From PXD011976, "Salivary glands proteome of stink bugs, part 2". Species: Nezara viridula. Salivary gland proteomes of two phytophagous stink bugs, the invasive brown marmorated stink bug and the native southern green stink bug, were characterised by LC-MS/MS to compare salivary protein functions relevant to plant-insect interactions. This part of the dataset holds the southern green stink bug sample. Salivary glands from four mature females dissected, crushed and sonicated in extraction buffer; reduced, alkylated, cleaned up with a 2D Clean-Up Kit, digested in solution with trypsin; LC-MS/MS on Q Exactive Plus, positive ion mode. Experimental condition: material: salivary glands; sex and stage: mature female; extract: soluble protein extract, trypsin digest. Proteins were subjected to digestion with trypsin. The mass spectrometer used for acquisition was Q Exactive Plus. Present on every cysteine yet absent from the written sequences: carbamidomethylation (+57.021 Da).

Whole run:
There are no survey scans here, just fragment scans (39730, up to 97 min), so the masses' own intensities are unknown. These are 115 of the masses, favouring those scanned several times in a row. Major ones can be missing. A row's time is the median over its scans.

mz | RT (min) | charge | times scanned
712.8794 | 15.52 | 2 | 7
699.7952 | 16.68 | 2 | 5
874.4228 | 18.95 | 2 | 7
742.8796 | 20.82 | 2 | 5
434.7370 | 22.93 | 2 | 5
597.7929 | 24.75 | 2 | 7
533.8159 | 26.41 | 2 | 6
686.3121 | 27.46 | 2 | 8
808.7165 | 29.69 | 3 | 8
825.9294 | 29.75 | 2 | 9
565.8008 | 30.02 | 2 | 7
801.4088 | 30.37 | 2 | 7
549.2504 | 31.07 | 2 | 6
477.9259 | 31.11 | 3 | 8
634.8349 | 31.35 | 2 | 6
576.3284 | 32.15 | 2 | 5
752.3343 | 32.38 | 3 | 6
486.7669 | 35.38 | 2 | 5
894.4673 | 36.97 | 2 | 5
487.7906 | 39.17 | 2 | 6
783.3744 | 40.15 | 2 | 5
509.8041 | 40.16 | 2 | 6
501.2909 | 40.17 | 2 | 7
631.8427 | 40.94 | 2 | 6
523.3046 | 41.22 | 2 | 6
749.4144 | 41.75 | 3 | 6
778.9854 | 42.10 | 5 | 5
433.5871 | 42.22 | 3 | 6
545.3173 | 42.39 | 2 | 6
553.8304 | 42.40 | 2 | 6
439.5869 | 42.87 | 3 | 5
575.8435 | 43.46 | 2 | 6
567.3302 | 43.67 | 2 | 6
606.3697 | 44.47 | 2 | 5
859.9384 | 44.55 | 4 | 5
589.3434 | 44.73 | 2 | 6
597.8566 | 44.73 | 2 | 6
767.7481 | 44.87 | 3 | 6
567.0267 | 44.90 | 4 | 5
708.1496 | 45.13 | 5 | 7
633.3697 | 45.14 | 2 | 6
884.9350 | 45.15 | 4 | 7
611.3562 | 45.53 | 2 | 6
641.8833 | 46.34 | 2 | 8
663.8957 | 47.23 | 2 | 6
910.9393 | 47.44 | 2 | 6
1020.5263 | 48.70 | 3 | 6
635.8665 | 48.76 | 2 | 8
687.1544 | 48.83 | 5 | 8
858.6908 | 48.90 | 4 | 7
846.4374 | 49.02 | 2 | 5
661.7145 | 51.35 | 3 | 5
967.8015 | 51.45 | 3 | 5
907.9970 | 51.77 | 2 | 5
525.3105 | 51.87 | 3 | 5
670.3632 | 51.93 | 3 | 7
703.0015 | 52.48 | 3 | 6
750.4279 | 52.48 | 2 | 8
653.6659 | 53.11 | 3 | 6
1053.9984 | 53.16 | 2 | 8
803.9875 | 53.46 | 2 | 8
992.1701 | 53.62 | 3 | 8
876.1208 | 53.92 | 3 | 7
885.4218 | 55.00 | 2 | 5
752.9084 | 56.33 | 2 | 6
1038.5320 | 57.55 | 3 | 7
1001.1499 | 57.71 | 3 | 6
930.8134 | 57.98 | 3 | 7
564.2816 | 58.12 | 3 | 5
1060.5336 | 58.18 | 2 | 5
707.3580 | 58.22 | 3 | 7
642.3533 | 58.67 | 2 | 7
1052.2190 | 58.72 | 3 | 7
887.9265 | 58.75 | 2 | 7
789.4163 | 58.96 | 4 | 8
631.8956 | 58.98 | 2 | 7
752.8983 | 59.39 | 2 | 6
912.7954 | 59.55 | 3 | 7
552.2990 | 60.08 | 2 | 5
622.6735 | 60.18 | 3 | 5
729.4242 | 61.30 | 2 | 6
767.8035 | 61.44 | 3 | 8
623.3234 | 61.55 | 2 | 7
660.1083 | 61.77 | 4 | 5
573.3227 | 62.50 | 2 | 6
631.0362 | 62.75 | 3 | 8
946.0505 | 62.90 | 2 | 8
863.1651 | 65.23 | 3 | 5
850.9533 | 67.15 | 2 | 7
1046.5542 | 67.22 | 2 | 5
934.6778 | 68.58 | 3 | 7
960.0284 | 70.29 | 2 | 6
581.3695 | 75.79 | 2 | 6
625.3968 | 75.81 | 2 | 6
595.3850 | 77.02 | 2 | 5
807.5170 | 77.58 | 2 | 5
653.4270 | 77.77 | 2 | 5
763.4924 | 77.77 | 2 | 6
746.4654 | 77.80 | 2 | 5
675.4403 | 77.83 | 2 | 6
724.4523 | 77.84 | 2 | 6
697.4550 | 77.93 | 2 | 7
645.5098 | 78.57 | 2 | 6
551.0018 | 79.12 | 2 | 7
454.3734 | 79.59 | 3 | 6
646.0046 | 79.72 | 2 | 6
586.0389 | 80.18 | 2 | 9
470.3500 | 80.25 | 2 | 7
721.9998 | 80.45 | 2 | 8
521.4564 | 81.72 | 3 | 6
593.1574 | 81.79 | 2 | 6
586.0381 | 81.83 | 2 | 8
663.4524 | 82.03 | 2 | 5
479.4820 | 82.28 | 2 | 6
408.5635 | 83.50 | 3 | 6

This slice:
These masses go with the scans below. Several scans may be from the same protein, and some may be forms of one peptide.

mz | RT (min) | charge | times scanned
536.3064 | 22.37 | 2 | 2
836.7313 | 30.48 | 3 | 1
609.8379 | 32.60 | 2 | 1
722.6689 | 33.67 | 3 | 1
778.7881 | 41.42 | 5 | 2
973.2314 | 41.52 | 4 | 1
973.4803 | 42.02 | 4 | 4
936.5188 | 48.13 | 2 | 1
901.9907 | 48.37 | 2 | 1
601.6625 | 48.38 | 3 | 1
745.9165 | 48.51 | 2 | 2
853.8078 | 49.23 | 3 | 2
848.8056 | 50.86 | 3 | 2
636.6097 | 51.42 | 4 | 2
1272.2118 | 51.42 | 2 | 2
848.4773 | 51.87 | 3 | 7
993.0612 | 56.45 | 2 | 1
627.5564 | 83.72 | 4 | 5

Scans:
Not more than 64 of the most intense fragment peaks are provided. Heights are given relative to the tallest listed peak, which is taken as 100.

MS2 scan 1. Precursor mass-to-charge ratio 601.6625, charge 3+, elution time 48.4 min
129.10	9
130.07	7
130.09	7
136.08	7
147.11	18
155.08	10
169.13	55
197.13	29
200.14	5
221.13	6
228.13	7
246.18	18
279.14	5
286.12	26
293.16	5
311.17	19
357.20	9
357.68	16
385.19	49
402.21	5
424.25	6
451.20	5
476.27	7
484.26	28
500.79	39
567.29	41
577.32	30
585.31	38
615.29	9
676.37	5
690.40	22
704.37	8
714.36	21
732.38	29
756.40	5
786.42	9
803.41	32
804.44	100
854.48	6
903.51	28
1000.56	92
Peaks accounted for: y1 +K at 147.11, y2 +V at 246.18, y4 +TE at 476.27, y5 +T at 577.32, y6 +L at 690.40, y7 +N at 804.44, y8 +V at 903.51, y9 +P at 1000.56, y9(2+) at 500.79, b2 +PG at 155.08, b3 +M at 286.12, b4 +V at 385.19, b5 +V at 484.26, b6 +T at 585.31, b7 +F at 732.38, b8 +A at 803.41, y1-18 at 129.10, y1-17 at 130.09, b6-18 at 567.29, b7-18 at 714.36, a4 at 357.20, int PV-28 at 169.13, int PV at 197.13, int NL-28 at 200.14, int NL at 228.13, int PVN at 311.17, int PVNL at 424.25
ID: PGMVVTFAPVNLTTEVK [confident, 99%]
Source protein: Elongation factor 1-alpha (NEZAVI_LOCUS14427, A0A9P0HRN9)

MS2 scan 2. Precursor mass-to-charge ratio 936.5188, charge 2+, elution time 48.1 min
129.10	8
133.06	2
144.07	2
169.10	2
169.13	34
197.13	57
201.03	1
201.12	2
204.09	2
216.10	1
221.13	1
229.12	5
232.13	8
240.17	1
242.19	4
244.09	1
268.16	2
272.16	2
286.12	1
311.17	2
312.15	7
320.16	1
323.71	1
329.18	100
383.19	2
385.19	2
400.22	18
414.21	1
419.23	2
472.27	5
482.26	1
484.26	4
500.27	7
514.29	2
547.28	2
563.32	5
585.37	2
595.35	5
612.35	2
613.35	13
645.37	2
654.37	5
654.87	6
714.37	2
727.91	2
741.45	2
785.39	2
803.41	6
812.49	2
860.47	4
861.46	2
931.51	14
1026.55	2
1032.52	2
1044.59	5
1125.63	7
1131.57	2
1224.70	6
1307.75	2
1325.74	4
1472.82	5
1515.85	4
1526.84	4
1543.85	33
Peaks accounted for: y1 +N at 133.06, y2 +V at 232.13, y3 +P at 329.18, y4 +A at 400.22, y11 at 1131.57, b2 +VE at 229.12, b5 +TGL at 500.27, b6 +L at 613.35, b7 +K at 741.45, b10 +PGM at 1026.55, b11 +V at 1125.63, b11(2+) at 563.32, b12 +V at 1224.70, b13 +T at 1325.74, b14 +F at 1472.82, b15 +A at 1543.85, y3-18 at 311.17, y4-17 at 383.19, b3-18 at 312.15, b5-18 at 482.26, b6-18 at 595.35, b13-18 at 1307.75, b13-18(2+) at 654.37, b13-17(2+) at 654.87, b14-18(2+) at 727.91, b15-17 at 1526.84, a2 at 201.12, a5 at 472.27, a15 at 1515.85, int AP at 169.10, int PV-28 at 169.13, int PV at 197.13, int LK at 242.19, int APV at 268.16, int TGL at 272.16, int PGM at 286.12, int TFA at 320.16, int PGMV at 385.19, int KPGM at 414.21, int VTFA at 419.23, int PGMVV at 484.26
ID: VETGLLKPGMVVTFAPVN [confident, 99%]
Source protein: Elongation factor 1-alpha (NEZAVI_LOCUS14427, A0A9P0HRN9)

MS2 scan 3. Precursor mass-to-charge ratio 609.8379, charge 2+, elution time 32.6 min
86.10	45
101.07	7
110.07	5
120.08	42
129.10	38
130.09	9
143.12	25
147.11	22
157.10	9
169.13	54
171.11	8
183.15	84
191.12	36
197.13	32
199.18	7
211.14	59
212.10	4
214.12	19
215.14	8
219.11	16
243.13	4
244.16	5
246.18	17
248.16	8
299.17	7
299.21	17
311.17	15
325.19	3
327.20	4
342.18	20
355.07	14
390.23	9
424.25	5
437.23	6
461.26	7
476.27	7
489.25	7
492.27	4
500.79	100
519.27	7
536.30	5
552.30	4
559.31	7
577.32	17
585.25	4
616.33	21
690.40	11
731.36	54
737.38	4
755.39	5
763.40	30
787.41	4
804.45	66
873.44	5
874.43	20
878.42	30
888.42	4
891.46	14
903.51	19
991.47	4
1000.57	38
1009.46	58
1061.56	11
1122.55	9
Against scan 1, this peptide measures about 584.30 Da lighter. Shared peaks include scan 1's y2, y4, y5, y6, y7, y8, y9 and y9(2+). Moved by the same mass: that scan's b8 to 219.11 (b2 here).
Peaks accounted for: y1 +K at 147.11, y2 +V at 246.18, y4 +TE at 476.27, y5 +T at 577.32, y6 +L at 690.40, y7 +N at 804.45, y8 +V at 903.51, y9 +P at 1000.57, y9(2+) at 500.79, y10(2+) +A at 536.30, b2 +FA at 219.11, y1-18 at 129.10, y1-17 at 130.09, y5-18 at 559.31, y9-17(2+) at 492.27, a2 at 191.12, int PVN at 311.17, int VNL at 327.20, int PVNL at 424.25, L/I immonium at 86.10, F immonium at 120.08
ID: FAPVNLTTEVK [confident, 99%]
Source protein: Elongation factor 1-alpha (NEZAVI_LOCUS14427, A0A9P0HRN9)

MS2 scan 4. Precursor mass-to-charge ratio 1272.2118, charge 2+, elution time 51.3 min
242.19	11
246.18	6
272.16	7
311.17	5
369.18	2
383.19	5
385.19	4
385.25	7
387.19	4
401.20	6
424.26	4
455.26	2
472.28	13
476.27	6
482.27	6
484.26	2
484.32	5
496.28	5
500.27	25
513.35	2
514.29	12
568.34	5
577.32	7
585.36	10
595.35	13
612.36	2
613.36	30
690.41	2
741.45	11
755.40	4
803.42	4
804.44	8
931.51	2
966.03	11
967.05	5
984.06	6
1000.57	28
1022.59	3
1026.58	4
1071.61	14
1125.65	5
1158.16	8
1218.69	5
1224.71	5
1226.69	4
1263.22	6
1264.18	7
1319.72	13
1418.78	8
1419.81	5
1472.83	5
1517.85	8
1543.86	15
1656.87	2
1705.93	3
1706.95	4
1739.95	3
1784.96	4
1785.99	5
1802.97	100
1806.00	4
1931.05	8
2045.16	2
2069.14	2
Compared with scan 2, the neutral mass is about 671.39 Da heavier. Recurring here: scan 2's b5, b6, b7, b11, b12, b14 and b15. Shifted by that mass: that scan's y1 to 804.44 (y7 here), y3 to 1000.57 (y9 here), y4 to 1071.61 (y10 here), y11 to 1802.97 (y17 here).
Peaks accounted for: y2 +VK at 246.18, y4 +TE at 476.27, y5 +T at 577.32, y6 +L at 690.41, y7 +N at 804.44, y9 +PV at 1000.57, y10 +A at 1071.61, y11 +F at 1218.69, y12 +T at 1319.72, y13 +V at 1418.78, y14 +V at 1517.85, y16 +GM at 1705.93, y17 +P at 1802.97, y18 +K at 1931.05, y18(2+) at 966.03, y19(2+) +L at 1022.59, y22(2+) +TGL at 1158.16, b4 at 387.19, b5 +L at 500.27, b6 +L at 613.36, b7 +K at 741.45, b10 +PGM at 1026.58, b11 +V at 1125.65, b12 +V at 1224.71, b14 +TF at 1472.83, b15 +A at 1543.86, b17 +PV at 1739.95, b19(2+) +NL at 984.06, y17-18 at 1784.96, b4-18 at 369.18, b5-18 at 482.27, b6-18 at 595.35, a5 at 472.28, a6 at 585.36, precursor-18(2+) at 1263.22, int LK at 242.19, int TGL at 272.16, int PVN at 311.17, int PGMV at 385.19, int TGLL at 385.25, int ETGL at 401.20, int PVNL at 424.26, int PGMVV at 484.26
ID: VETGLLKPGMVVTFAPVNLTTEVK [confident, 99%]
Source protein: Elongation factor 1-alpha (NEZAVI_LOCUS14427, A0A9P0HRN9)

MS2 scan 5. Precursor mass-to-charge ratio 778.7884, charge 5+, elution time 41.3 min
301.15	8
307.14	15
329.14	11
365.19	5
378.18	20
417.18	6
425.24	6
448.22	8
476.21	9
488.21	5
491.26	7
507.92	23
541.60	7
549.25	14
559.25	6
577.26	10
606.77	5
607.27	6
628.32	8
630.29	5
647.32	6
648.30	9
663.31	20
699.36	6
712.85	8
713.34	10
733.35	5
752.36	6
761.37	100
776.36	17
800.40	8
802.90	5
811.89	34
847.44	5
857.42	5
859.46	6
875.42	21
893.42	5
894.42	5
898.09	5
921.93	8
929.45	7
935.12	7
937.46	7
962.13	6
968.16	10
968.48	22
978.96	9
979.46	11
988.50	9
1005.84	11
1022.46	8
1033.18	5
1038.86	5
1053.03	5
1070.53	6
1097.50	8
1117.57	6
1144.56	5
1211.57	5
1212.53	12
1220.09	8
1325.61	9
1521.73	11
Peaks accounted for: y2 +CK at 307.14, y3 +A at 378.18, y4 +I at 491.26, y5 +H at 628.32, y6 +A at 699.36, y7 +T at 800.40, y8 +H at 937.46, y9 +C at 1097.50, y9(2+) at 549.25, y10 +D at 1212.53, y10(2+) at 606.77, y11 +L at 1325.61, y11(2+) at 663.31, y12(2+) +V at 712.85, y13 +P at 1521.73, y13(2+) at 761.37, y13(3+) at 507.92, y14(2+) +T at 811.89, y14(3+) at 541.60, y15(2+) +Y at 893.42, y16(2+) +G at 921.93, y17(2+) +N at 978.96, y18(2+) +S at 1022.46, y25(3+) at 935.12, y27(3+) +IV at 1005.84, y28(3+) +V at 1038.86, b4 at 329.14, b5 +F at 476.21, b6 +T at 577.26, b7 +A at 648.30, b8 +Q at 776.36, b9 +V at 875.42, b10 +I at 988.50, y13-18(2+) at 752.36, y22-17(2+) at 1211.57, b6-18 at 559.25, b7-18 at 630.29, b9-18 at 857.42, a4 at 301.15, a5 at 448.22, int LNH at 365.19, int PVLD at 425.24, y10(2+)+i at 607.27, y12(2+)+i at 713.34, y17(2+)+i at 979.46
ID: AAADFTAQVIVLNHPGQISNGYTPVLDCHTAHIACK [confident, 99%]
Source protein: Elongation factor 1-alpha (NEZAVI_LOCUS14427, A0A9P0HRN9)

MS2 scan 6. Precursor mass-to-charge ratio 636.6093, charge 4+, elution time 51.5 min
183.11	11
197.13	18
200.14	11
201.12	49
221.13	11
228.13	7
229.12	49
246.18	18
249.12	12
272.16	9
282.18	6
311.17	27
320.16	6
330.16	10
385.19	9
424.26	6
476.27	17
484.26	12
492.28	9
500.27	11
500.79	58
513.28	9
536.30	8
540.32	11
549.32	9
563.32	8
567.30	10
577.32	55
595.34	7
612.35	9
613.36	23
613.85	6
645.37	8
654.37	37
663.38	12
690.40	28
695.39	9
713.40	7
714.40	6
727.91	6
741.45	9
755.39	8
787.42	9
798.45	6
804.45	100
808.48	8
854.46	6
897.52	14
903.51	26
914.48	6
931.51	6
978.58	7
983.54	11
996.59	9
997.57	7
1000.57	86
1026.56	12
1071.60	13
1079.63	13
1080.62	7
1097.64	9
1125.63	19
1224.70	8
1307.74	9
Same neutral mass as scan 4, in a different charge state and at about the same time. The peaks in common include that scan's b12, y2, y4, y5, y6, y7, y9 and y10.
Peaks accounted for: y2 +VK at 246.18, y4 +TE at 476.27, y5 +T at 577.32, y6 +L at 690.40, y7 +N at 804.45, y8 +V at 903.51, y9 +P at 1000.57, y9(2+) at 500.79, y10 +A at 1071.60, y10(2+) at 536.30, b2 +VE at 229.12, b3 +T at 330.16, b5 +GL at 500.27, b6 +L at 613.36, b7 +K at 741.45, b10 +PGM at 1026.56, b11 +V at 1125.63, b11(2+) at 563.32, b12 +V at 1224.70, b13(2+) +T at 663.38, y7-17 at 787.42, y9-17 at 983.54, y9-17(2+) at 492.28, b6-18 at 595.34, b13-18 at 1307.74, b13-18(2+) at 654.37, b14-18(2+) at 727.91, a2 at 201.12, a11 at 1097.64, int PV at 197.13, int NL-28 at 200.14, int TF-28 at 221.13, int NL at 228.13, int TF at 249.12, int TGL at 272.16, int PVN at 311.17, int TFA at 320.16, int PGMV at 385.19, int PVNL at 424.26, int PGMVV at 484.26
ID: VETGLLKPGMVVTFAPVNLTTEVK [confident, 99%]
Source protein: Elongation factor 1-alpha (NEZAVI_LOCUS14427, A0A9P0HRN9)

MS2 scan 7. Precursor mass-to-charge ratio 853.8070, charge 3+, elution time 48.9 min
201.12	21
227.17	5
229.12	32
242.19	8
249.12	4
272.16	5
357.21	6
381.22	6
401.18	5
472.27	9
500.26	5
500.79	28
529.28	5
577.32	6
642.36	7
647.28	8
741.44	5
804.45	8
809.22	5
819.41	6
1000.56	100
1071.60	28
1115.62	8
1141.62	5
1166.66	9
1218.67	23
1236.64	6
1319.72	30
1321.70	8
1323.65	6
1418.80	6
Relative to scan 4, the neutral mass is about 15.99 Da heavier. The peaks in common include scan 4's b7, y5, y7, y9, y10, y11, y12 and y13. Moved by the same mass: that scan's b11 to 1141.62.
Peaks accounted for: y5 at 577.32, y7 +NL at 804.45, y9 +PV at 1000.56, y9(2+) at 500.79, y10 +A at 1071.60, y11 +F at 1218.67, y12 +T at 1319.72, y13 +V at 1418.80, y21(2+) at 1115.62, b2 +VE at 229.12, b5 +TGL at 500.26, b7 +LK at 741.44, b11 at 1141.62, y3-18 at 357.21, a2 at 201.12, a5 at 472.27, int LL at 227.17, int LK at 242.19, int TF at 249.12, int TGL at 272.16, int PGM(ox)V at 401.18
ID: VETGLLKPGM(ox)VVTFAPVNLTTEVK [probable, 85%]; or VETGLLKP(ox)GMVVTFAPVNLTTEVK [unlikely, 5%]
The fragments leave the site open.
Source protein: Elongation factor 1-alpha (NEZAVI_LOCUS14427, A0A9P0HRN9)

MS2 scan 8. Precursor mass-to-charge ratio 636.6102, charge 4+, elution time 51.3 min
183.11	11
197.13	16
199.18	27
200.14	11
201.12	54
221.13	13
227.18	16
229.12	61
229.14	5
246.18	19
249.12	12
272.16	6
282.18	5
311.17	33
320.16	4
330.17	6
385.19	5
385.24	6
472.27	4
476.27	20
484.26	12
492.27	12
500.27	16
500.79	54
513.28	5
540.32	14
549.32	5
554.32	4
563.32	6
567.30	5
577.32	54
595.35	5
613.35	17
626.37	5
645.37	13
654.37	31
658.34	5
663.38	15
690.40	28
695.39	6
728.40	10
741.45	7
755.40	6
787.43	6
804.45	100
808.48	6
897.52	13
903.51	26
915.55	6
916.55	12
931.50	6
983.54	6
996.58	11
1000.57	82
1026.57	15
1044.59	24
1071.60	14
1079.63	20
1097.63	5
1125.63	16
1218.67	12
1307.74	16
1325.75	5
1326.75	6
Same neutral mass as scan 4, at another charge and at about the same time. Shared peaks include scan 4's y2, y4, y5, y6, y7, y9, y10 and y11.
Peaks accounted for: y2 +VK at 246.18, y4 +TE at 476.27, y5 +T at 577.32, y6 +L at 690.40, y7 +N at 804.45, y8 +V at 903.51, y9 +P at 1000.57, y9(2+) at 500.79, y10 +A at 1071.60, y11 +F at 1218.67, b2 +VE at 229.12, b3 +T at 330.17, b5 +GL at 500.27, b6 +L at 613.35, b7 +K at 741.45, b10 +PGM at 1026.57, b11 +V at 1125.63, b11(2+) at 563.32, b13 +VT at 1325.75, b13(2+) at 663.38, y7-17 at 787.43, y9-17 at 983.54, y9-17(2+) at 492.27, b6-18 at 595.35, b11-18(2+) at 554.32, b13-18 at 1307.74, b13-18(2+) at 654.37, b14-17(2+) at 728.40, a2 at 201.12, a5 at 472.27, a11 at 1097.63, int PV at 197.13, int LL-28 at 199.18, int TF-28 at 221.13, int LL at 227.18, int TF at 249.12, int TGL at 272.16, int PVN at 311.17, int TFA at 320.16, int PGMV at 385.19, int TGLL at 385.24, int PGMVV at 484.26, b13+i at 1326.75
ID: VETGLLKPGMVVTFAPVNLTTEVK [confident, 99%]
Source protein: Elongation factor 1-alpha (NEZAVI_LOCUS14427, A0A9P0HRN9)

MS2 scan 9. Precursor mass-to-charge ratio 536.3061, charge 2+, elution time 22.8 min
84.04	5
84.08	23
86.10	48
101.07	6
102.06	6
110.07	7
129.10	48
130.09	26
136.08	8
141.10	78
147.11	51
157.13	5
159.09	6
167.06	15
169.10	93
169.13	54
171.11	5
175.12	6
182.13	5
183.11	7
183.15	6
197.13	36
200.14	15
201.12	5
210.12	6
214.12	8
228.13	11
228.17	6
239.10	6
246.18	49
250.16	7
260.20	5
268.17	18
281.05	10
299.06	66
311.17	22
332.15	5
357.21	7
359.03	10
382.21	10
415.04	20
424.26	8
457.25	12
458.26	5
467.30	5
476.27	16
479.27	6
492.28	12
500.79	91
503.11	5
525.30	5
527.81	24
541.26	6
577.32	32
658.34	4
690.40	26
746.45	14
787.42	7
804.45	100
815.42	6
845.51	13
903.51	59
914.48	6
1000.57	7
Against scan 3, this peptide measures about 147.06 Da lighter. Recurring here: scan 3's y2, y4, y5, y6, y7, y8, y9 and y9(2+).
Peaks accounted for: y1 +K at 147.11, y2 +V at 246.18, y4 +TE at 476.27, y5 +T at 577.32, y6 +L at 690.40, y7 +N at 804.45, y8 +V at 903.51, y9 +P at 1000.57, y9(2+) at 500.79, b2 +AP at 169.10, b3 +V at 268.17, b4 +N at 382.21, y1-18 at 129.10, y1-17 at 130.09, y2-18 at 228.17, y3-18 at 357.21, y4-18 at 458.26, y7-17 at 787.42, y9-17(2+) at 492.28, b3-18 at 250.16, a2 at 141.10, int PV-28 at 169.13, int PV at 197.13, int NL-28 at 200.14, int VN at 214.12, int NL at 228.13, int PVN at 311.17, int TTE at 332.15, int PVNL at 424.26, int PVNLT at 525.30, E-18 immonium at 84.04, K-17 immonium at 84.08, L/I immonium at 86.10, E immonium at 102.06
ID: APVNLTTEVK [confident, 99%]
Source protein: Elongation factor 1-alpha (NEZAVI_LOCUS14427, A0A9P0HRN9)

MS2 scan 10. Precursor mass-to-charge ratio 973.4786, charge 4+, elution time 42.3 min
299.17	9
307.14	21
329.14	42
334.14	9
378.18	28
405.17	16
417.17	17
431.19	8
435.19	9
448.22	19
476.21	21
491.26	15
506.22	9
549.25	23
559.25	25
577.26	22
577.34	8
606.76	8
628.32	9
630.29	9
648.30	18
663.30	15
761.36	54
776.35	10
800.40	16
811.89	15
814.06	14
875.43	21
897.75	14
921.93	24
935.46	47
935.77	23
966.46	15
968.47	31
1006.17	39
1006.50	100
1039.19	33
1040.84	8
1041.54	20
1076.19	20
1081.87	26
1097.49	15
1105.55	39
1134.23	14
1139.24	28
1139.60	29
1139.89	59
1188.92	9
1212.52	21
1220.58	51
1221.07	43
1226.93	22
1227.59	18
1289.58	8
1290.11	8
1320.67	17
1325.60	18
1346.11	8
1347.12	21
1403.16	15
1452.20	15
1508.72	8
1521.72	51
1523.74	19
Against scan 5, this peptide measures about 0.98 Da heavier. Shared peaks include that scan's y10, y10(2+), y11, y11(2+), y13, y13(2+), y14(2+) and y16(2+). Moved by the same mass, divided by the ion's charge: that scan's y25(3+) to 935.46, y27(3+) to 1006.17, y28(3+) to 1039.19.
Peaks accounted for: y2 +CK at 307.14, y3 +A at 378.18, y4 +I at 491.26, y5 +H at 628.32, y7 +TA at 800.40, y9 +CH at 1097.49, y9(2+) at 549.25, y10 +D at 1212.52, y10(2+) at 606.76, y11 +L at 1325.60, y11(2+) at 663.30, y13 +PV at 1521.72, y13(2+) at 761.36, y14(2+) +T at 811.89, y16(2+) +GY at 921.93, y22(2+) at 1220.58, y22(3+) at 814.06, y24(2+) +NH at 1346.11, y24(3+) at 897.75, y25(3+) +L at 935.46, y26(2+) +V at 1452.20, y26(3+) at 968.47, y27(2+) +I at 1508.72, y27(3+) at 1006.17, y28(3+) +V at 1039.19, y29(3+) +Q at 1081.87, y30(3+) +A at 1105.55, y31(3+) +T at 1139.24, b4 at 329.14, b5 +F at 476.21, b6 +T at 577.26, b7 +A at 648.30, b8 +Q at 776.35, b9 +V at 875.43, b32(3+) at 1134.23, b6-18 at 559.25, b7-18 at 630.29, a5 at 448.22, int AQV at 299.17, int ADF at 334.14, int AADF at 405.17, int ADFT at 435.19, y27(3+)+i at 1006.50
ID: AAADFTAQVIVLNHPGQISN(deam)GYTPVLDCHTAHIACK [probable, 95%]
Source protein: Elongation factor 1-alpha (NEZAVI_LOCUS14427, A0A9P0HRN9)

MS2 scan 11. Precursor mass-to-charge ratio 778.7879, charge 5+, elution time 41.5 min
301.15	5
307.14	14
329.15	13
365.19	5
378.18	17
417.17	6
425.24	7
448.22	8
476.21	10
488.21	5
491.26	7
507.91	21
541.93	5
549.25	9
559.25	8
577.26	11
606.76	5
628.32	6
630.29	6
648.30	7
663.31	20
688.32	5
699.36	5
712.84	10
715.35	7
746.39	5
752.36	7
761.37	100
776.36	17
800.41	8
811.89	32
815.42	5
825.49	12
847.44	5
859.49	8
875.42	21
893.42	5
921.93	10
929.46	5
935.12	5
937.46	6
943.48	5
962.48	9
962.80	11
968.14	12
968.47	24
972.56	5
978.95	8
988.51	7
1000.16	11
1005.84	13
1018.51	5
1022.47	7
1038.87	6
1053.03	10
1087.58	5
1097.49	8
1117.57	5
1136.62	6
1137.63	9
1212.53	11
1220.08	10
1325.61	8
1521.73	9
Same precursor as scan 5 and at about the same time. Shared peaks include that scan's y14(2+), y15(2+), y16(2+), y17(2+), y18(2+), y25(3+), y27(3+) and y28(3+).
Peaks accounted for: y2 +CK at 307.14, y3 +A at 378.18, y4 +I at 491.26, y5 +H at 628.32, y6 +A at 699.36, y7 +T at 800.41, y8 +H at 937.46, y9 +C at 1097.49, y9(2+) at 549.25, y10 +D at 1212.53, y10(2+) at 606.76, y11 +L at 1325.61, y11(2+) at 663.31, y12(2+) +V at 712.84, y13 +P at 1521.73, y13(2+) at 761.37, y13(3+) at 507.91, y14(2+) +T at 811.89, y15(2+) +Y at 893.42, y16(2+) +G at 921.93, y17(2+) +N at 978.95, y18(2+) +S at 1022.47, y22(2+) at 1220.08, y25(3+) +LNH at 935.12, y26(3+) +V at 968.14, y27(3+) +I at 1005.84, y28(3+) +V at 1038.87, b4 at 329.15, b5 +F at 476.21, b6 +T at 577.26, b7 +A at 648.30, b8 +Q at 776.36, b9 +V at 875.42, b10 +I at 988.51, b11 +V at 1087.58, y13-18(2+) at 752.36, b6-18 at 559.25, b7-18 at 630.29, a4 at 301.15, a5 at 448.22, int LNH at 365.19, int PVLD at 425.24, int VLDC at 488.21, y26(3+)+i at 968.47
ID: AAADFTAQVIVLNHPGQISNGYTPVLDCHTAHIACK [confident, 99%]
Source protein: Elongation factor 1-alpha (NEZAVI_LOCUS14427, A0A9P0HRN9)

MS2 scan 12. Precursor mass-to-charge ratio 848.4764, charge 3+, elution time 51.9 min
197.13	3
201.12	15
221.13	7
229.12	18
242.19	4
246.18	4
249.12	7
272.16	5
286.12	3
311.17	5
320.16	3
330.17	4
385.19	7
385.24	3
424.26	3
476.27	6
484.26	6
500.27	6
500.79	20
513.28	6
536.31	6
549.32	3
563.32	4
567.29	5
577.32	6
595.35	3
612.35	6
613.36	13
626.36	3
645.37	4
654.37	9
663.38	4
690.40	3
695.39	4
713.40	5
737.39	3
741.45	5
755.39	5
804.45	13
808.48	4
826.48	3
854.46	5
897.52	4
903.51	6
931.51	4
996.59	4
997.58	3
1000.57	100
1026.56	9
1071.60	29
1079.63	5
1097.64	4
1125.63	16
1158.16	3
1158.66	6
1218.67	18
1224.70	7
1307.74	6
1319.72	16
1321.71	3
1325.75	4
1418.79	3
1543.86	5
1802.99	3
Same neutral mass as scan 6, in a different charge state and at about the same time. The peaks in common include that scan's y5, y6, y7, y8, y9, y9(2+), y10 and y10(2+).
Peaks accounted for: y2 +VK at 246.18, y4 +TE at 476.27, y5 +T at 577.32, y6 +L at 690.40, y7 +N at 804.45, y8 +V at 903.51, y9 +P at 1000.57, y9(2+) at 500.79, y10 +A at 1071.60, y10(2+) at 536.31, y11 +F at 1218.67, y12 +T at 1319.72, y13 +V at 1418.79, y17 at 1802.99, y22(2+) at 1158.16, b2 +VE at 229.12, b3 +T at 330.17, b5 +GL at 500.27, b6 +L at 613.36, b7 +K at 741.45, b10 +PGM at 1026.56, b11 +V at 1125.63, b11(2+) at 563.32, b12 +V at 1224.70, b13 +T at 1325.75, b13(2+) at 663.38, b15 +FA at 1543.86, b6-18 at 595.35, b13-18 at 1307.74, b13-18(2+) at 654.37, a2 at 201.12, a11 at 1097.64, int PV at 197.13, int TF-28 at 221.13, int LK at 242.19, int TF at 249.12, int TGL at 272.16, int PGM at 286.12, int PVN at 311.17, int TFA at 320.16, int PGMV at 385.19, int TGLL at 385.24, int PVNL at 424.26, int PGMVV at 484.26, y22(2+)+i at 1158.66
ID: VETGLLKPGMVVTFAPVNLTTEVK [confident, 99%]
Source protein: Elongation factor 1-alpha (NEZAVI_LOCUS14427, A0A9P0HRN9)

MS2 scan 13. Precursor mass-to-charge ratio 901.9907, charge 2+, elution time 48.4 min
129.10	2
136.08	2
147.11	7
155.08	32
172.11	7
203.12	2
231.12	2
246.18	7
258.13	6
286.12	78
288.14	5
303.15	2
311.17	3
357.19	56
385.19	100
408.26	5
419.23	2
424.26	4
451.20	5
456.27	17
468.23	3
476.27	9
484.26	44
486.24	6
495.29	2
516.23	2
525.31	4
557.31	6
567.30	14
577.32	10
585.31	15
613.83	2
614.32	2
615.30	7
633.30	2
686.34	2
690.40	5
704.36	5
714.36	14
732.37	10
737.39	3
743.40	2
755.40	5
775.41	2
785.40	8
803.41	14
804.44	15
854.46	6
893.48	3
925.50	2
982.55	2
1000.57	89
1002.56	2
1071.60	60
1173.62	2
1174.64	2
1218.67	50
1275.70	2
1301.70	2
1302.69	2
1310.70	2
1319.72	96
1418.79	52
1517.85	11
Same neutral mass as scan 1, at another charge and at about the same time. The peaks in common include scan 1's b8, y1, y2, y4, y5, y6, y7 and y9.
Peaks accounted for: y1 +K at 147.11, y2 +V at 246.18, y4 +TE at 476.27, y5 +T at 577.32, y6 +L at 690.40, y7 +N at 804.44, y9 +PV at 1000.57, y10 +A at 1071.60, y11 +F at 1218.67, y12 +T at 1319.72, y13 +V at 1418.79, y14 +V at 1517.85, b2 +PG at 155.08, b3 +M at 286.12, b4 +V at 385.19, b5 +V at 484.26, b6 +T at 585.31, b7 +F at 732.37, b8 +A at 803.41, y1-18 at 129.10, y9-18 at 982.55, y12-18 at 1301.70, y12-17 at 1302.69, b6-18 at 567.30, b7-18 at 714.36, b8-18 at 785.40, a3 at 258.13, a4 at 357.19, a6 at 557.31, a8 at 775.41, precursor-17(2+) at 893.48, int MV-28 at 203.12, int MV at 231.12, int GMV at 288.14, int PVN at 311.17, int VTFA at 419.23, int PVNL at 424.26, int PVNLT at 525.31
ID: PGMVVTFAPVNLTTEVK [confident, 99%]
Source protein: Elongation factor 1-alpha (NEZAVI_LOCUS14427, A0A9P0HRN9)

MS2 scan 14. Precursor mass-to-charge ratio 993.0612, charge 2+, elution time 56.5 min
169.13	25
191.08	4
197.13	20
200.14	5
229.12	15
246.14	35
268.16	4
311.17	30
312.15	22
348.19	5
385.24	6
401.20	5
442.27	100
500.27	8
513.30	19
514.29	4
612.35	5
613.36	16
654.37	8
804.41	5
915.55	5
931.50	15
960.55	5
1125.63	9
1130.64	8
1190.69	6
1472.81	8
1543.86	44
Compared with scan 2, this peptide measures about 113.08 Da heavier. Shared peaks include scan 2's b2, b5, b6, b11, b14 and b15. Moved by the same mass: scan 2's y1 to 246.14 (y2 here), y3 to 442.27 (y4 here), y4 to 513.30 (y5 here).
Peaks accounted for: y2 +NL at 246.14, y4 +PV at 442.27, y5 +A at 513.30, b2 +VE at 229.12, b5 +TGL at 500.27, b6 +L at 613.36, b11 at 1125.63, b14 +VTF at 1472.81, b15 +A at 1543.86, b3-18 at 312.15, b13-18(2+) at 654.37, int PV-28 at 169.13, int PV at 197.13, int APV at 268.16, int PVN at 311.17, int TGLL at 385.24
ID: VETGLLKPGMVVTFAPVNL [probable, 90%]
Source protein: Elongation factor 1-alpha (NEZAVI_LOCUS14427, A0A9P0HRN9)

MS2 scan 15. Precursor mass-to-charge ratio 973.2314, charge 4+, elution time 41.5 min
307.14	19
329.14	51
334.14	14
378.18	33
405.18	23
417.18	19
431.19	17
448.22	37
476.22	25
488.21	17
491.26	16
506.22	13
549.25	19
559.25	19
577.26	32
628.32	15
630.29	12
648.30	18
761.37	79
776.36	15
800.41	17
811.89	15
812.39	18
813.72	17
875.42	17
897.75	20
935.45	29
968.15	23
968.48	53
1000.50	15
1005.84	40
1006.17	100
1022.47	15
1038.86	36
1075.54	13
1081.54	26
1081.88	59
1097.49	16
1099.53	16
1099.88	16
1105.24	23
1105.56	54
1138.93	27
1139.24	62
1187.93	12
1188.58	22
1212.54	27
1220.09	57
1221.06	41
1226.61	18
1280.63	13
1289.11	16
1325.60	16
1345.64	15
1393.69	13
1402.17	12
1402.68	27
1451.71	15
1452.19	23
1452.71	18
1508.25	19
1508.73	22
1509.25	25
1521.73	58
The same neutral mass as scan 11, at another charge and at about the same time. Shared peaks include scan 11's y13, y13(2+), y14(2+), y18(2+), y22(2+), y26(3+), y27(3+) and y28(3+).
Peaks accounted for: y2 +CK at 307.14, y3 +A at 378.18, y4 +I at 491.26, y5 +H at 628.32, y7 +TA at 800.41, y9 +CH at 1097.49, y9(2+) at 549.25, y10 +D at 1212.54, y11 +L at 1325.60, y13 +PV at 1521.73, y13(2+) at 761.37, y14(2+) +T at 811.89, y18(2+) at 1022.47, y22(2+) at 1220.09, y22(3+) at 813.72, y24(2+) +NH at 1345.64, y25(2+) +L at 1402.17, y26(2+) +V at 1451.71, y26(3+) at 968.15, y27(2+) +I at 1508.25, y27(3+) at 1005.84, y28(3+) +V at 1038.86, y29(3+) +Q at 1081.54, y30(3+) +A at 1105.24, y32(3+) +FT at 1187.93, b4 at 329.14, b5 +F at 476.22, b6 +T at 577.26, b7 +A at 648.30, b8 +Q at 776.36, b9 +V at 875.42, b6-18 at 559.25, b7-18 at 630.29, a5 at 448.22, int ADF at 334.14, int AADF at 405.18, y14(2+)+i at 812.39, y27(3+)+i at 1006.17, y29(3+)+i at 1081.88, y30(3+)+i at 1105.56, y25(2+)+i at 1402.68
ID: AAADFTAQVIVLNHPGQISNGYTPVLDCHTAHIACK [confident, 99%]
Source protein: Elongation factor 1-alpha (NEZAVI_LOCUS14427, A0A9P0HRN9)

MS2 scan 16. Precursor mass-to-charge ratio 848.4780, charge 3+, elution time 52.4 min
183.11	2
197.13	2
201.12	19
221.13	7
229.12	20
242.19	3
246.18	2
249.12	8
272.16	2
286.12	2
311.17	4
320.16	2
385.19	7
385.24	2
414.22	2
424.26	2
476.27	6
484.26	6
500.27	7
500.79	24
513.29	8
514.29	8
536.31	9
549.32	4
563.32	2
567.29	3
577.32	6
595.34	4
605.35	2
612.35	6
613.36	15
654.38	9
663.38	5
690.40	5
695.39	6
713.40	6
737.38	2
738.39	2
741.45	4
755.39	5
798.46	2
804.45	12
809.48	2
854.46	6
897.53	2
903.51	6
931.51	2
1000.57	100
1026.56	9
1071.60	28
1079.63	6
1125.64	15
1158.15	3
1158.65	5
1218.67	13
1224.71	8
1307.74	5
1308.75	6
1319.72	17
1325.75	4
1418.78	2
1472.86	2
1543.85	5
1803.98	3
The same neutral mass as scan 8, in a different charge state. The peaks in common include scan 8's y5, y6, y7, y8, y9, y9(2+), y10 and y11.
Peaks accounted for: y2 +VK at 246.18, y4 +TE at 476.27, y5 +T at 577.32, y6 +L at 690.40, y7 +N at 804.45, y8 +V at 903.51, y9 +P at 1000.57, y9(2+) at 500.79, y10 +A at 1071.60, y10(2+) at 536.31, y11 +F at 1218.67, y12 +T at 1319.72, y13 +V at 1418.78, y22(2+) at 1158.15, b2 +VE at 229.12, b5 +TGL at 500.27, b6 +L at 613.36, b7 +K at 741.45, b10 +PGM at 1026.56, b11 +V at 1125.64, b11(2+) at 563.32, b12 +V at 1224.71, b13 +T at 1325.75, b13(2+) at 663.38, b15 +FA at 1543.85, b6-18 at 595.34, b13-18 at 1307.74, b13-18(2+) at 654.38, a2 at 201.12, int PV at 197.13, int TF-28 at 221.13, int LK at 242.19, int TF at 249.12, int TGL at 272.16, int PGM at 286.12, int PVN at 311.17, int TFA at 320.16, int PGMV at 385.19, int KPGM at 414.22, int PVNL at 424.26, int PGMVV at 484.26, y22(2+)+i at 1158.65, b13-18+i at 1308.75
ID: VETGLLKPGMVVTFAPVNLTTEVK [confident, 99%]
Source protein: Elongation factor 1-alpha (NEZAVI_LOCUS14427, A0A9P0HRN9)

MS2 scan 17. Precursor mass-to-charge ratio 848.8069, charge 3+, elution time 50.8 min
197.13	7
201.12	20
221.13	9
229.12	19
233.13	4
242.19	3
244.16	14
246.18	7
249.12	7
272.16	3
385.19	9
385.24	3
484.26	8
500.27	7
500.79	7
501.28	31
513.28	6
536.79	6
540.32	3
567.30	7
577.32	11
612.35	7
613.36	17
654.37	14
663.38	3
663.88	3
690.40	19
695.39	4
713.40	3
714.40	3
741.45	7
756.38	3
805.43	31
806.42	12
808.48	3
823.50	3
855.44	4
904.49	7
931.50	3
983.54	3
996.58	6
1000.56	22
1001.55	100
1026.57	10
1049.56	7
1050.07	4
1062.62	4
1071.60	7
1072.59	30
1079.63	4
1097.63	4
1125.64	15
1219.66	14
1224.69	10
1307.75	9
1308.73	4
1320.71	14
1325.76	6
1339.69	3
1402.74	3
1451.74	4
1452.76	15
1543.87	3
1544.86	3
Against scan 16, this peptide measures about 0.99 Da heavier. Shared peaks include scan 16's b11, b12, b13, b13(2+), b15, y2, y5 and y6. Shifted by that mass, divided by the ion's charge: scan 16's y7 to 805.43, y8 to 904.49, y9 to 1001.55, y9(2+) to 501.28, y10 to 1072.59.
Peaks accounted for: y2 +VK at 246.18, y5 +TTE at 577.32, y6 +L at 690.40, y7 +N(deam) at 805.43, y8 +V at 904.49, y9 +P at 1001.55, y9(2+) at 501.28, y10 +A at 1072.59, y10(2+) at 536.79, y11 +F at 1219.66, y12 +T at 1320.71, y20(2+) at 1079.63, b2 +VE at 229.12, b5 +TGL at 500.27, b6 +L at 613.36, b7 +K at 741.45, b10 +PGM at 1026.57, b11 +V at 1125.64, b12 +V at 1224.69, b13 +T at 1325.76, b13(2+) at 663.38, b15 +FA at 1543.87, y9-18 at 983.54, y13-17 at 1402.74, b13-18 at 1307.75, b13-17 at 1308.73, b13-18(2+) at 654.37, a2 at 201.12, a11 at 1097.63, int PV at 197.13, int TF-28 at 221.13, int LK at 242.19, int TF at 249.12, int TGL at 272.16, int PGMV at 385.19, int PGMVV at 484.26, b13(2+)+i at 663.88
ID: VETGLLKPGMVVTFAPVN(deam)LTTEVK [confident, 99%]
Source protein: Elongation factor 1-alpha (NEZAVI_LOCUS14427, A0A9P0HRN9)

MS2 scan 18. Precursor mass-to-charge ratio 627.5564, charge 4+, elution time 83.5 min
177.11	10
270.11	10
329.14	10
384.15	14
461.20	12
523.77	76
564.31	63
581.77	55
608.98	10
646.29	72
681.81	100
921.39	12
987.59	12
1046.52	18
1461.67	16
Peaks accounted for: y5 at 564.31, y10 at 1046.52, y10(2+) at 523.77, b8 at 921.39, b8(2+) at 461.20, b10(2+) +LQ at 581.77, b11(2+) +E at 646.29, b12(2+) +A at 681.81, b13 +V at 1461.67, int PGD at 270.11, int QEA at 329.14, int PGDN at 384.15
ID: SVEMHHEALQEAVPGDNVGFNVK [probable, 90%]
Source protein: Elongation factor 1-alpha (NEZAVI_LOCUS14427, A0A9P0HRN9)

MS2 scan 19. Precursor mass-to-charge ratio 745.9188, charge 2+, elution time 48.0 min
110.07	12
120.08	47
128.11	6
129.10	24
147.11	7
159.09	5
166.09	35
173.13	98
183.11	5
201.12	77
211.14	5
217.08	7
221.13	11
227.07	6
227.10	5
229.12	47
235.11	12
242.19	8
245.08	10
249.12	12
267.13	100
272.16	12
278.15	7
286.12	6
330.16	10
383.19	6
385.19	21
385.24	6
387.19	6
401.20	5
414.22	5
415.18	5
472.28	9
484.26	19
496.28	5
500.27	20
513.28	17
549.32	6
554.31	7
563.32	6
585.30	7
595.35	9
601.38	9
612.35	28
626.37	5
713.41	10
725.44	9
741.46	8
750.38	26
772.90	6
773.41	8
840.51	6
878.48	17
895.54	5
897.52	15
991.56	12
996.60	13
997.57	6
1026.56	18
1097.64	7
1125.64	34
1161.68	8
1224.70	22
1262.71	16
Against scan 2, the neutral mass is about 381.20 Da lighter. The peaks in common include that scan's b2, b5, b7, b10, b11, b11(2+) and b12. Moved by the same mass: scan 2's y11 to 750.38 (y7 here).
Peaks accounted for: y1 +F at 166.09, y2 +T at 267.13, y7 at 750.38, y8 +K at 878.48, y9 +L at 991.56, y11 +GL at 1161.68, y12 +T at 1262.71, b2 +VE at 229.12, b3 +T at 330.16, b4 +G at 387.19, b5 +L at 500.27, b7 +LK at 741.46, b10 +PGM at 1026.56, b11 +V at 1125.64, b11(2+) at 563.32, b12 +V at 1224.70, y2-18 at 249.12, b6-18 at 595.35, b11-18(2+) at 554.31, a2 at 201.12, a5 at 472.28, a11 at 1097.64, int LK at 242.19, int TGL at 272.16, int PGM at 286.12, int PGMV at 385.19, int TGLL at 385.24, int ETGL at 401.20, int KPGM at 414.22, int PGMVV at 484.26, F immonium at 120.08
ID: VETGLLKPGMVVTF [confident, 99%]
Source protein: Elongation factor 1-alpha (NEZAVI_LOCUS14427, A0A9P0HRN9)

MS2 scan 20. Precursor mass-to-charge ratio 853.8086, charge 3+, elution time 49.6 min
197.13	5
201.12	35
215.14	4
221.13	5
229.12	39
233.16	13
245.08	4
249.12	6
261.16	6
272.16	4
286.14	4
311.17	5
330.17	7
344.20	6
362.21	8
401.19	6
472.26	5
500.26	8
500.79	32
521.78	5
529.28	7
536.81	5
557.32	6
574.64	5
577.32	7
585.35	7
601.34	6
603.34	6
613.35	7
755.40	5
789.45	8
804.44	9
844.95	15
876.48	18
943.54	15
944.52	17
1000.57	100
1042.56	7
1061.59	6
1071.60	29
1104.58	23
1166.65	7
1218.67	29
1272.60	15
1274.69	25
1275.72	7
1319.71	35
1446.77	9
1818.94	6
Same precursor as scan 7. The peaks in common include scan 7's b2, y5, y7, y9, y9(2+), y10, y11 and y12.
Peaks accounted for: y5 at 577.32, y7 +NL at 804.44, y9 +PV at 1000.57, y9(2+) at 500.79, y10 +A at 1071.60, y11 +F at 1218.67, y12 +T at 1319.71, b2 +VE at 229.12, b3 +T at 330.17, b6 +GLL at 613.35, b10 at 1042.56, b10(2+) at 521.78, a2 at 201.12, int PV at 197.13, int LT at 215.14, int TF-28 at 221.13, int TF at 249.12, int PVN at 311.17, int PGM(ox)V at 401.19, int PGM(ox)VV at 500.26
ID: VETGLLKPGM(ox)VVTFAPVNLTTEVK [probable, 85%]; or something unlisted [unlikely, 15%]
Source protein: Elongation factor 1-alpha (NEZAVI_LOCUS14427, A0A9P0HRN9)

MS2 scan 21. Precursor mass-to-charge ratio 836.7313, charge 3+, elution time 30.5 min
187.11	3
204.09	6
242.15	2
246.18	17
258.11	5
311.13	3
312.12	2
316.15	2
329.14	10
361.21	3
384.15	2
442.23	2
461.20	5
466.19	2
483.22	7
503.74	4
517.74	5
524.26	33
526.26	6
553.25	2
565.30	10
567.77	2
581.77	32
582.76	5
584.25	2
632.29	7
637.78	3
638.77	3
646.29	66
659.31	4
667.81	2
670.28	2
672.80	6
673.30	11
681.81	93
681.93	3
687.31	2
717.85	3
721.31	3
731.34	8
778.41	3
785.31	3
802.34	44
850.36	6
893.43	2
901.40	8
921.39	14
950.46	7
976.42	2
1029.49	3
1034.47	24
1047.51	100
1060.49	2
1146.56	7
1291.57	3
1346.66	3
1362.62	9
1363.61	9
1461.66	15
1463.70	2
Compared with scan 18, the neutral mass is about 0.98 Da heavier. Recurring here: scan 18's b8, b8(2+), b10(2+), b11(2+) and b12(2+). Shifted by that mass, divided by the ion's charge: that scan's y5 to 565.30, y10 to 1047.51, y10(2+) to 524.26.
Peaks accounted for: y2 +VK at 246.18, y3 +N(deam) at 361.21, y5 +GF at 565.30, y7 +NV at 778.41, y8 +D at 893.43, y9 +G at 950.46, y10 +P at 1047.51, y10(2+) at 524.26, y13 +EAV at 1346.66, b2 +SV at 187.11, b3 +E at 316.15, b5 +MH at 584.25, b6 +H at 721.31, b7 +E at 850.36, b8 +A at 921.39, b8(2+) at 461.20, b9 +L at 1034.47, b9(2+) at 517.74, b10(2+) +Q at 581.77, b11 +E at 1291.57, b11(2+) at 646.29, b12 +A at 1362.62, b12(2+) at 681.81, b13(2+) +V at 731.34, y10-18 at 1029.49, b11-17(2+) at 637.78, b12-18(2+) at 672.80, b12-17(2+) at 673.30, int LQ at 242.15, int QE at 258.11, int QEA-18 at 311.13, int QEA at 329.14, int PGDN at 384.15, int EALQ at 442.23, int PGDNV at 483.22, b12+i at 1363.61
ID: SVEMHHEALQEAVPGDNVGFN(deam)VK [confident, 99%]
Source protein: Elongation factor 1-alpha (NEZAVI_LOCUS14427, A0A9P0HRN9)

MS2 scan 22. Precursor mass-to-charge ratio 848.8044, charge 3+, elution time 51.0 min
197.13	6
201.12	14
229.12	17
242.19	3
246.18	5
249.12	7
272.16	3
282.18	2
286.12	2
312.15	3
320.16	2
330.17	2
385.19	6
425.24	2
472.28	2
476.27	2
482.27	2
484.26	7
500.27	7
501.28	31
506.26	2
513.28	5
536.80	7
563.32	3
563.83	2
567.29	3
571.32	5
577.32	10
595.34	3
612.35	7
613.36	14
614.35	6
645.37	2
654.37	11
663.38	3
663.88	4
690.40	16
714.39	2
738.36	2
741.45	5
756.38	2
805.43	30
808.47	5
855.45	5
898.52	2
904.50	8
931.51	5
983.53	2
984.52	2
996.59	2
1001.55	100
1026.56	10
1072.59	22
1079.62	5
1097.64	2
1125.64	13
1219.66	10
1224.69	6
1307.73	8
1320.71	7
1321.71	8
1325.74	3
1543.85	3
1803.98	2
Same precursor as scan 17 and at about the same time. Shared peaks include that scan's y8, y9, y9(2+), y10, y10(2+), y11, y12 and y20(2+).
Peaks accounted for: y2 +VK at 246.18, y4 +TE at 476.27, y5 +T at 577.32, y6 +L at 690.40, y7 +N(deam) at 805.43, y8 +V at 904.50, y9 +P at 1001.55, y9(2+) at 501.28, y10 +A at 1072.59, y10(2+) at 536.80, y11 +F at 1219.66, y12 +T at 1320.71, y17 at 1803.98, y20(2+) +LLK at 1079.62, b2 +VE at 229.12, b3 +T at 330.17, b5 +GL at 500.27, b6 +L at 613.36, b7 +K at 741.45, b10 +PGM at 1026.56, b11 +V at 1125.64, b11(2+) at 563.32, b12 +V at 1224.69, b13 +T at 1325.74, b13(2+) at 663.38, b15 +FA at 1543.85, y9-18 at 983.53, y9-17 at 984.52, b3-18 at 312.15, b5-18 at 482.27, b6-18 at 595.34, b13-18 at 1307.73, b13-18(2+) at 654.37, a2 at 201.12, a5 at 472.28, a11 at 1097.64, int PV at 197.13, int LK at 242.19, int TF at 249.12, int TGL at 272.16, int PGM at 286.12, int TFA at 320.16, int PGMV at 385.19, int PVN(deam)L at 425.24, int PGMVV at 484.26, y12+i at 1321.71
ID: VETGLLKPGMVVTFAPVN(deam)LTTEVK [confident, 99%]
Source protein: Elongation factor 1-alpha (NEZAVI_LOCUS14427, A0A9P0HRN9)

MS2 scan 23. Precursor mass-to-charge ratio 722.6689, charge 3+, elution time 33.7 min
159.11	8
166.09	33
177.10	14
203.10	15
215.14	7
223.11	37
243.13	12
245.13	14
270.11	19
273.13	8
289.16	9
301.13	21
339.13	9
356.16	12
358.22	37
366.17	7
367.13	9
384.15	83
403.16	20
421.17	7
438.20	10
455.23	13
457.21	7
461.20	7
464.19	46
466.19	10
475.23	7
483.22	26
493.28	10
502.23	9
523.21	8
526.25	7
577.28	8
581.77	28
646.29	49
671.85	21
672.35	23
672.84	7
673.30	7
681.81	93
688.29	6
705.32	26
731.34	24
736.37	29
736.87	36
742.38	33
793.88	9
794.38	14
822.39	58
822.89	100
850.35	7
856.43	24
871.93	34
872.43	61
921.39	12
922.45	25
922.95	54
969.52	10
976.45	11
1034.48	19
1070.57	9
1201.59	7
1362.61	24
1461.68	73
Compared with scan 18, this peptide measures about 341.21 Da lighter. Recurring here: that scan's b8, b8(2+), b10(2+), b11(2+), b12(2+) and b13. Moved by the same mass: that scan's y5 to 223.11 (y2 here), y10 to 705.32 (y7 here).
Peaks accounted for: y1 +F at 166.09, y2 +G at 223.11, y7 at 705.32, b7 at 850.35, b8 +A at 921.39, b8(2+) at 461.20, b9 +L at 1034.48, b10(2+) +Q at 581.77, b11(2+) +E at 646.29, b12 +A at 1362.61, b12(2+) at 681.81, b13 +V at 1461.68, b13(2+) at 731.34, y7-17 at 688.29, a2 at 159.11, int PGD at 270.11, int PGDN at 384.15, int PGDNV at 483.22
ID: SVEMHHEALQEAVPGDNVGF [probable, 90%]
Source protein: Elongation factor 1-alpha (NEZAVI_LOCUS14427, A0A9P0HRN9)

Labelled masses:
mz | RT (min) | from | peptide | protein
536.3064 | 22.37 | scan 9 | APVNLTTEVK | Elongation factor 1-alpha (A0A9P0HRN9)
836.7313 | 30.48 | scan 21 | SVEMHHEALQEAVPGDNVGFN(deam)VK | Elongation factor 1-alpha (A0A9P0HRN9)
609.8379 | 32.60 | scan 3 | FAPVNLTTEVK | Elongation factor 1-alpha (A0A9P0HRN9)
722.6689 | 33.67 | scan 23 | SVEMHHEALQEAVPGDNVGF | Elongation factor 1-alpha (A0A9P0HRN9)
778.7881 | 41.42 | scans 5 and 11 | AAADFTAQVIVLNHPGQISNGYTPVLDCHTAHIACK | Elongation factor 1-alpha (A0A9P0HRN9)
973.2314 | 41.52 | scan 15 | AAADFTAQVIVLNHPGQISNGYTPVLDCHTAHIACK | Elongation factor 1-alpha (A0A9P0HRN9)
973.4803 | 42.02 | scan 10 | AAADFTAQVIVLNHPGQISN(deam)GYTPVLDCHTAHIACK | Elongation factor 1-alpha (A0A9P0HRN9)
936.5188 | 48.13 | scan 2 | VETGLLKPGMVVTFAPVN | Elongation factor 1-alpha (A0A9P0HRN9)
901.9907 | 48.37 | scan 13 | PGMVVTFAPVNLTTEVK | Elongation factor 1-alpha (A0A9P0HRN9)
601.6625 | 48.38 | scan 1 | PGMVVTFAPVNLTTEVK | Elongation factor 1-alpha (A0A9P0HRN9)
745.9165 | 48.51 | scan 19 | VETGLLKPGMVVTF | Elongation factor 1-alpha (A0A9P0HRN9)
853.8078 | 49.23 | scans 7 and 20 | VETGLLKPGM(ox)VVTFAPVNLTTEVK | Elongation factor 1-alpha (A0A9P0HRN9)
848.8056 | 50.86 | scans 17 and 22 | VETGLLKPGMVVTFAPVN(deam)LTTEVK | Elongation factor 1-alpha (A0A9P0HRN9)
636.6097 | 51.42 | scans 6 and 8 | VETGLLKPGMVVTFAPVNLTTEVK | Elongation factor 1-alpha (A0A9P0HRN9)
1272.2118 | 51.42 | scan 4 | VETGLLKPGMVVTFAPVNLTTEVK | Elongation factor 1-alpha (A0A9P0HRN9)
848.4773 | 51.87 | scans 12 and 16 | VETGLLKPGMVVTFAPVNLTTEVK | Elongation factor 1-alpha (A0A9P0HRN9)
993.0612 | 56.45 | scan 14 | VETGLLKPGMVVTFAPVNL | Elongation factor 1-alpha (A0A9P0HRN9)
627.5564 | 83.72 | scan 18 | SVEMHHEALQEAVPGDNVGFNVK | Elongation factor 1-alpha (A0A9P0HRN9)

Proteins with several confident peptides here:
- Scans 1, 2, 3, 4, 5, 6, 7, 8, 9, 10, 11, 12, 13, 14, 15, 16, 17, 18, 19, 20, 21, 22 and 23: 10 peptides of Elongation factor 1-alpha (NEZAVI_LOCUS14427, A0A9P0HRN9). These scans cover residues 267-313 and 336-371 of its 462 residues.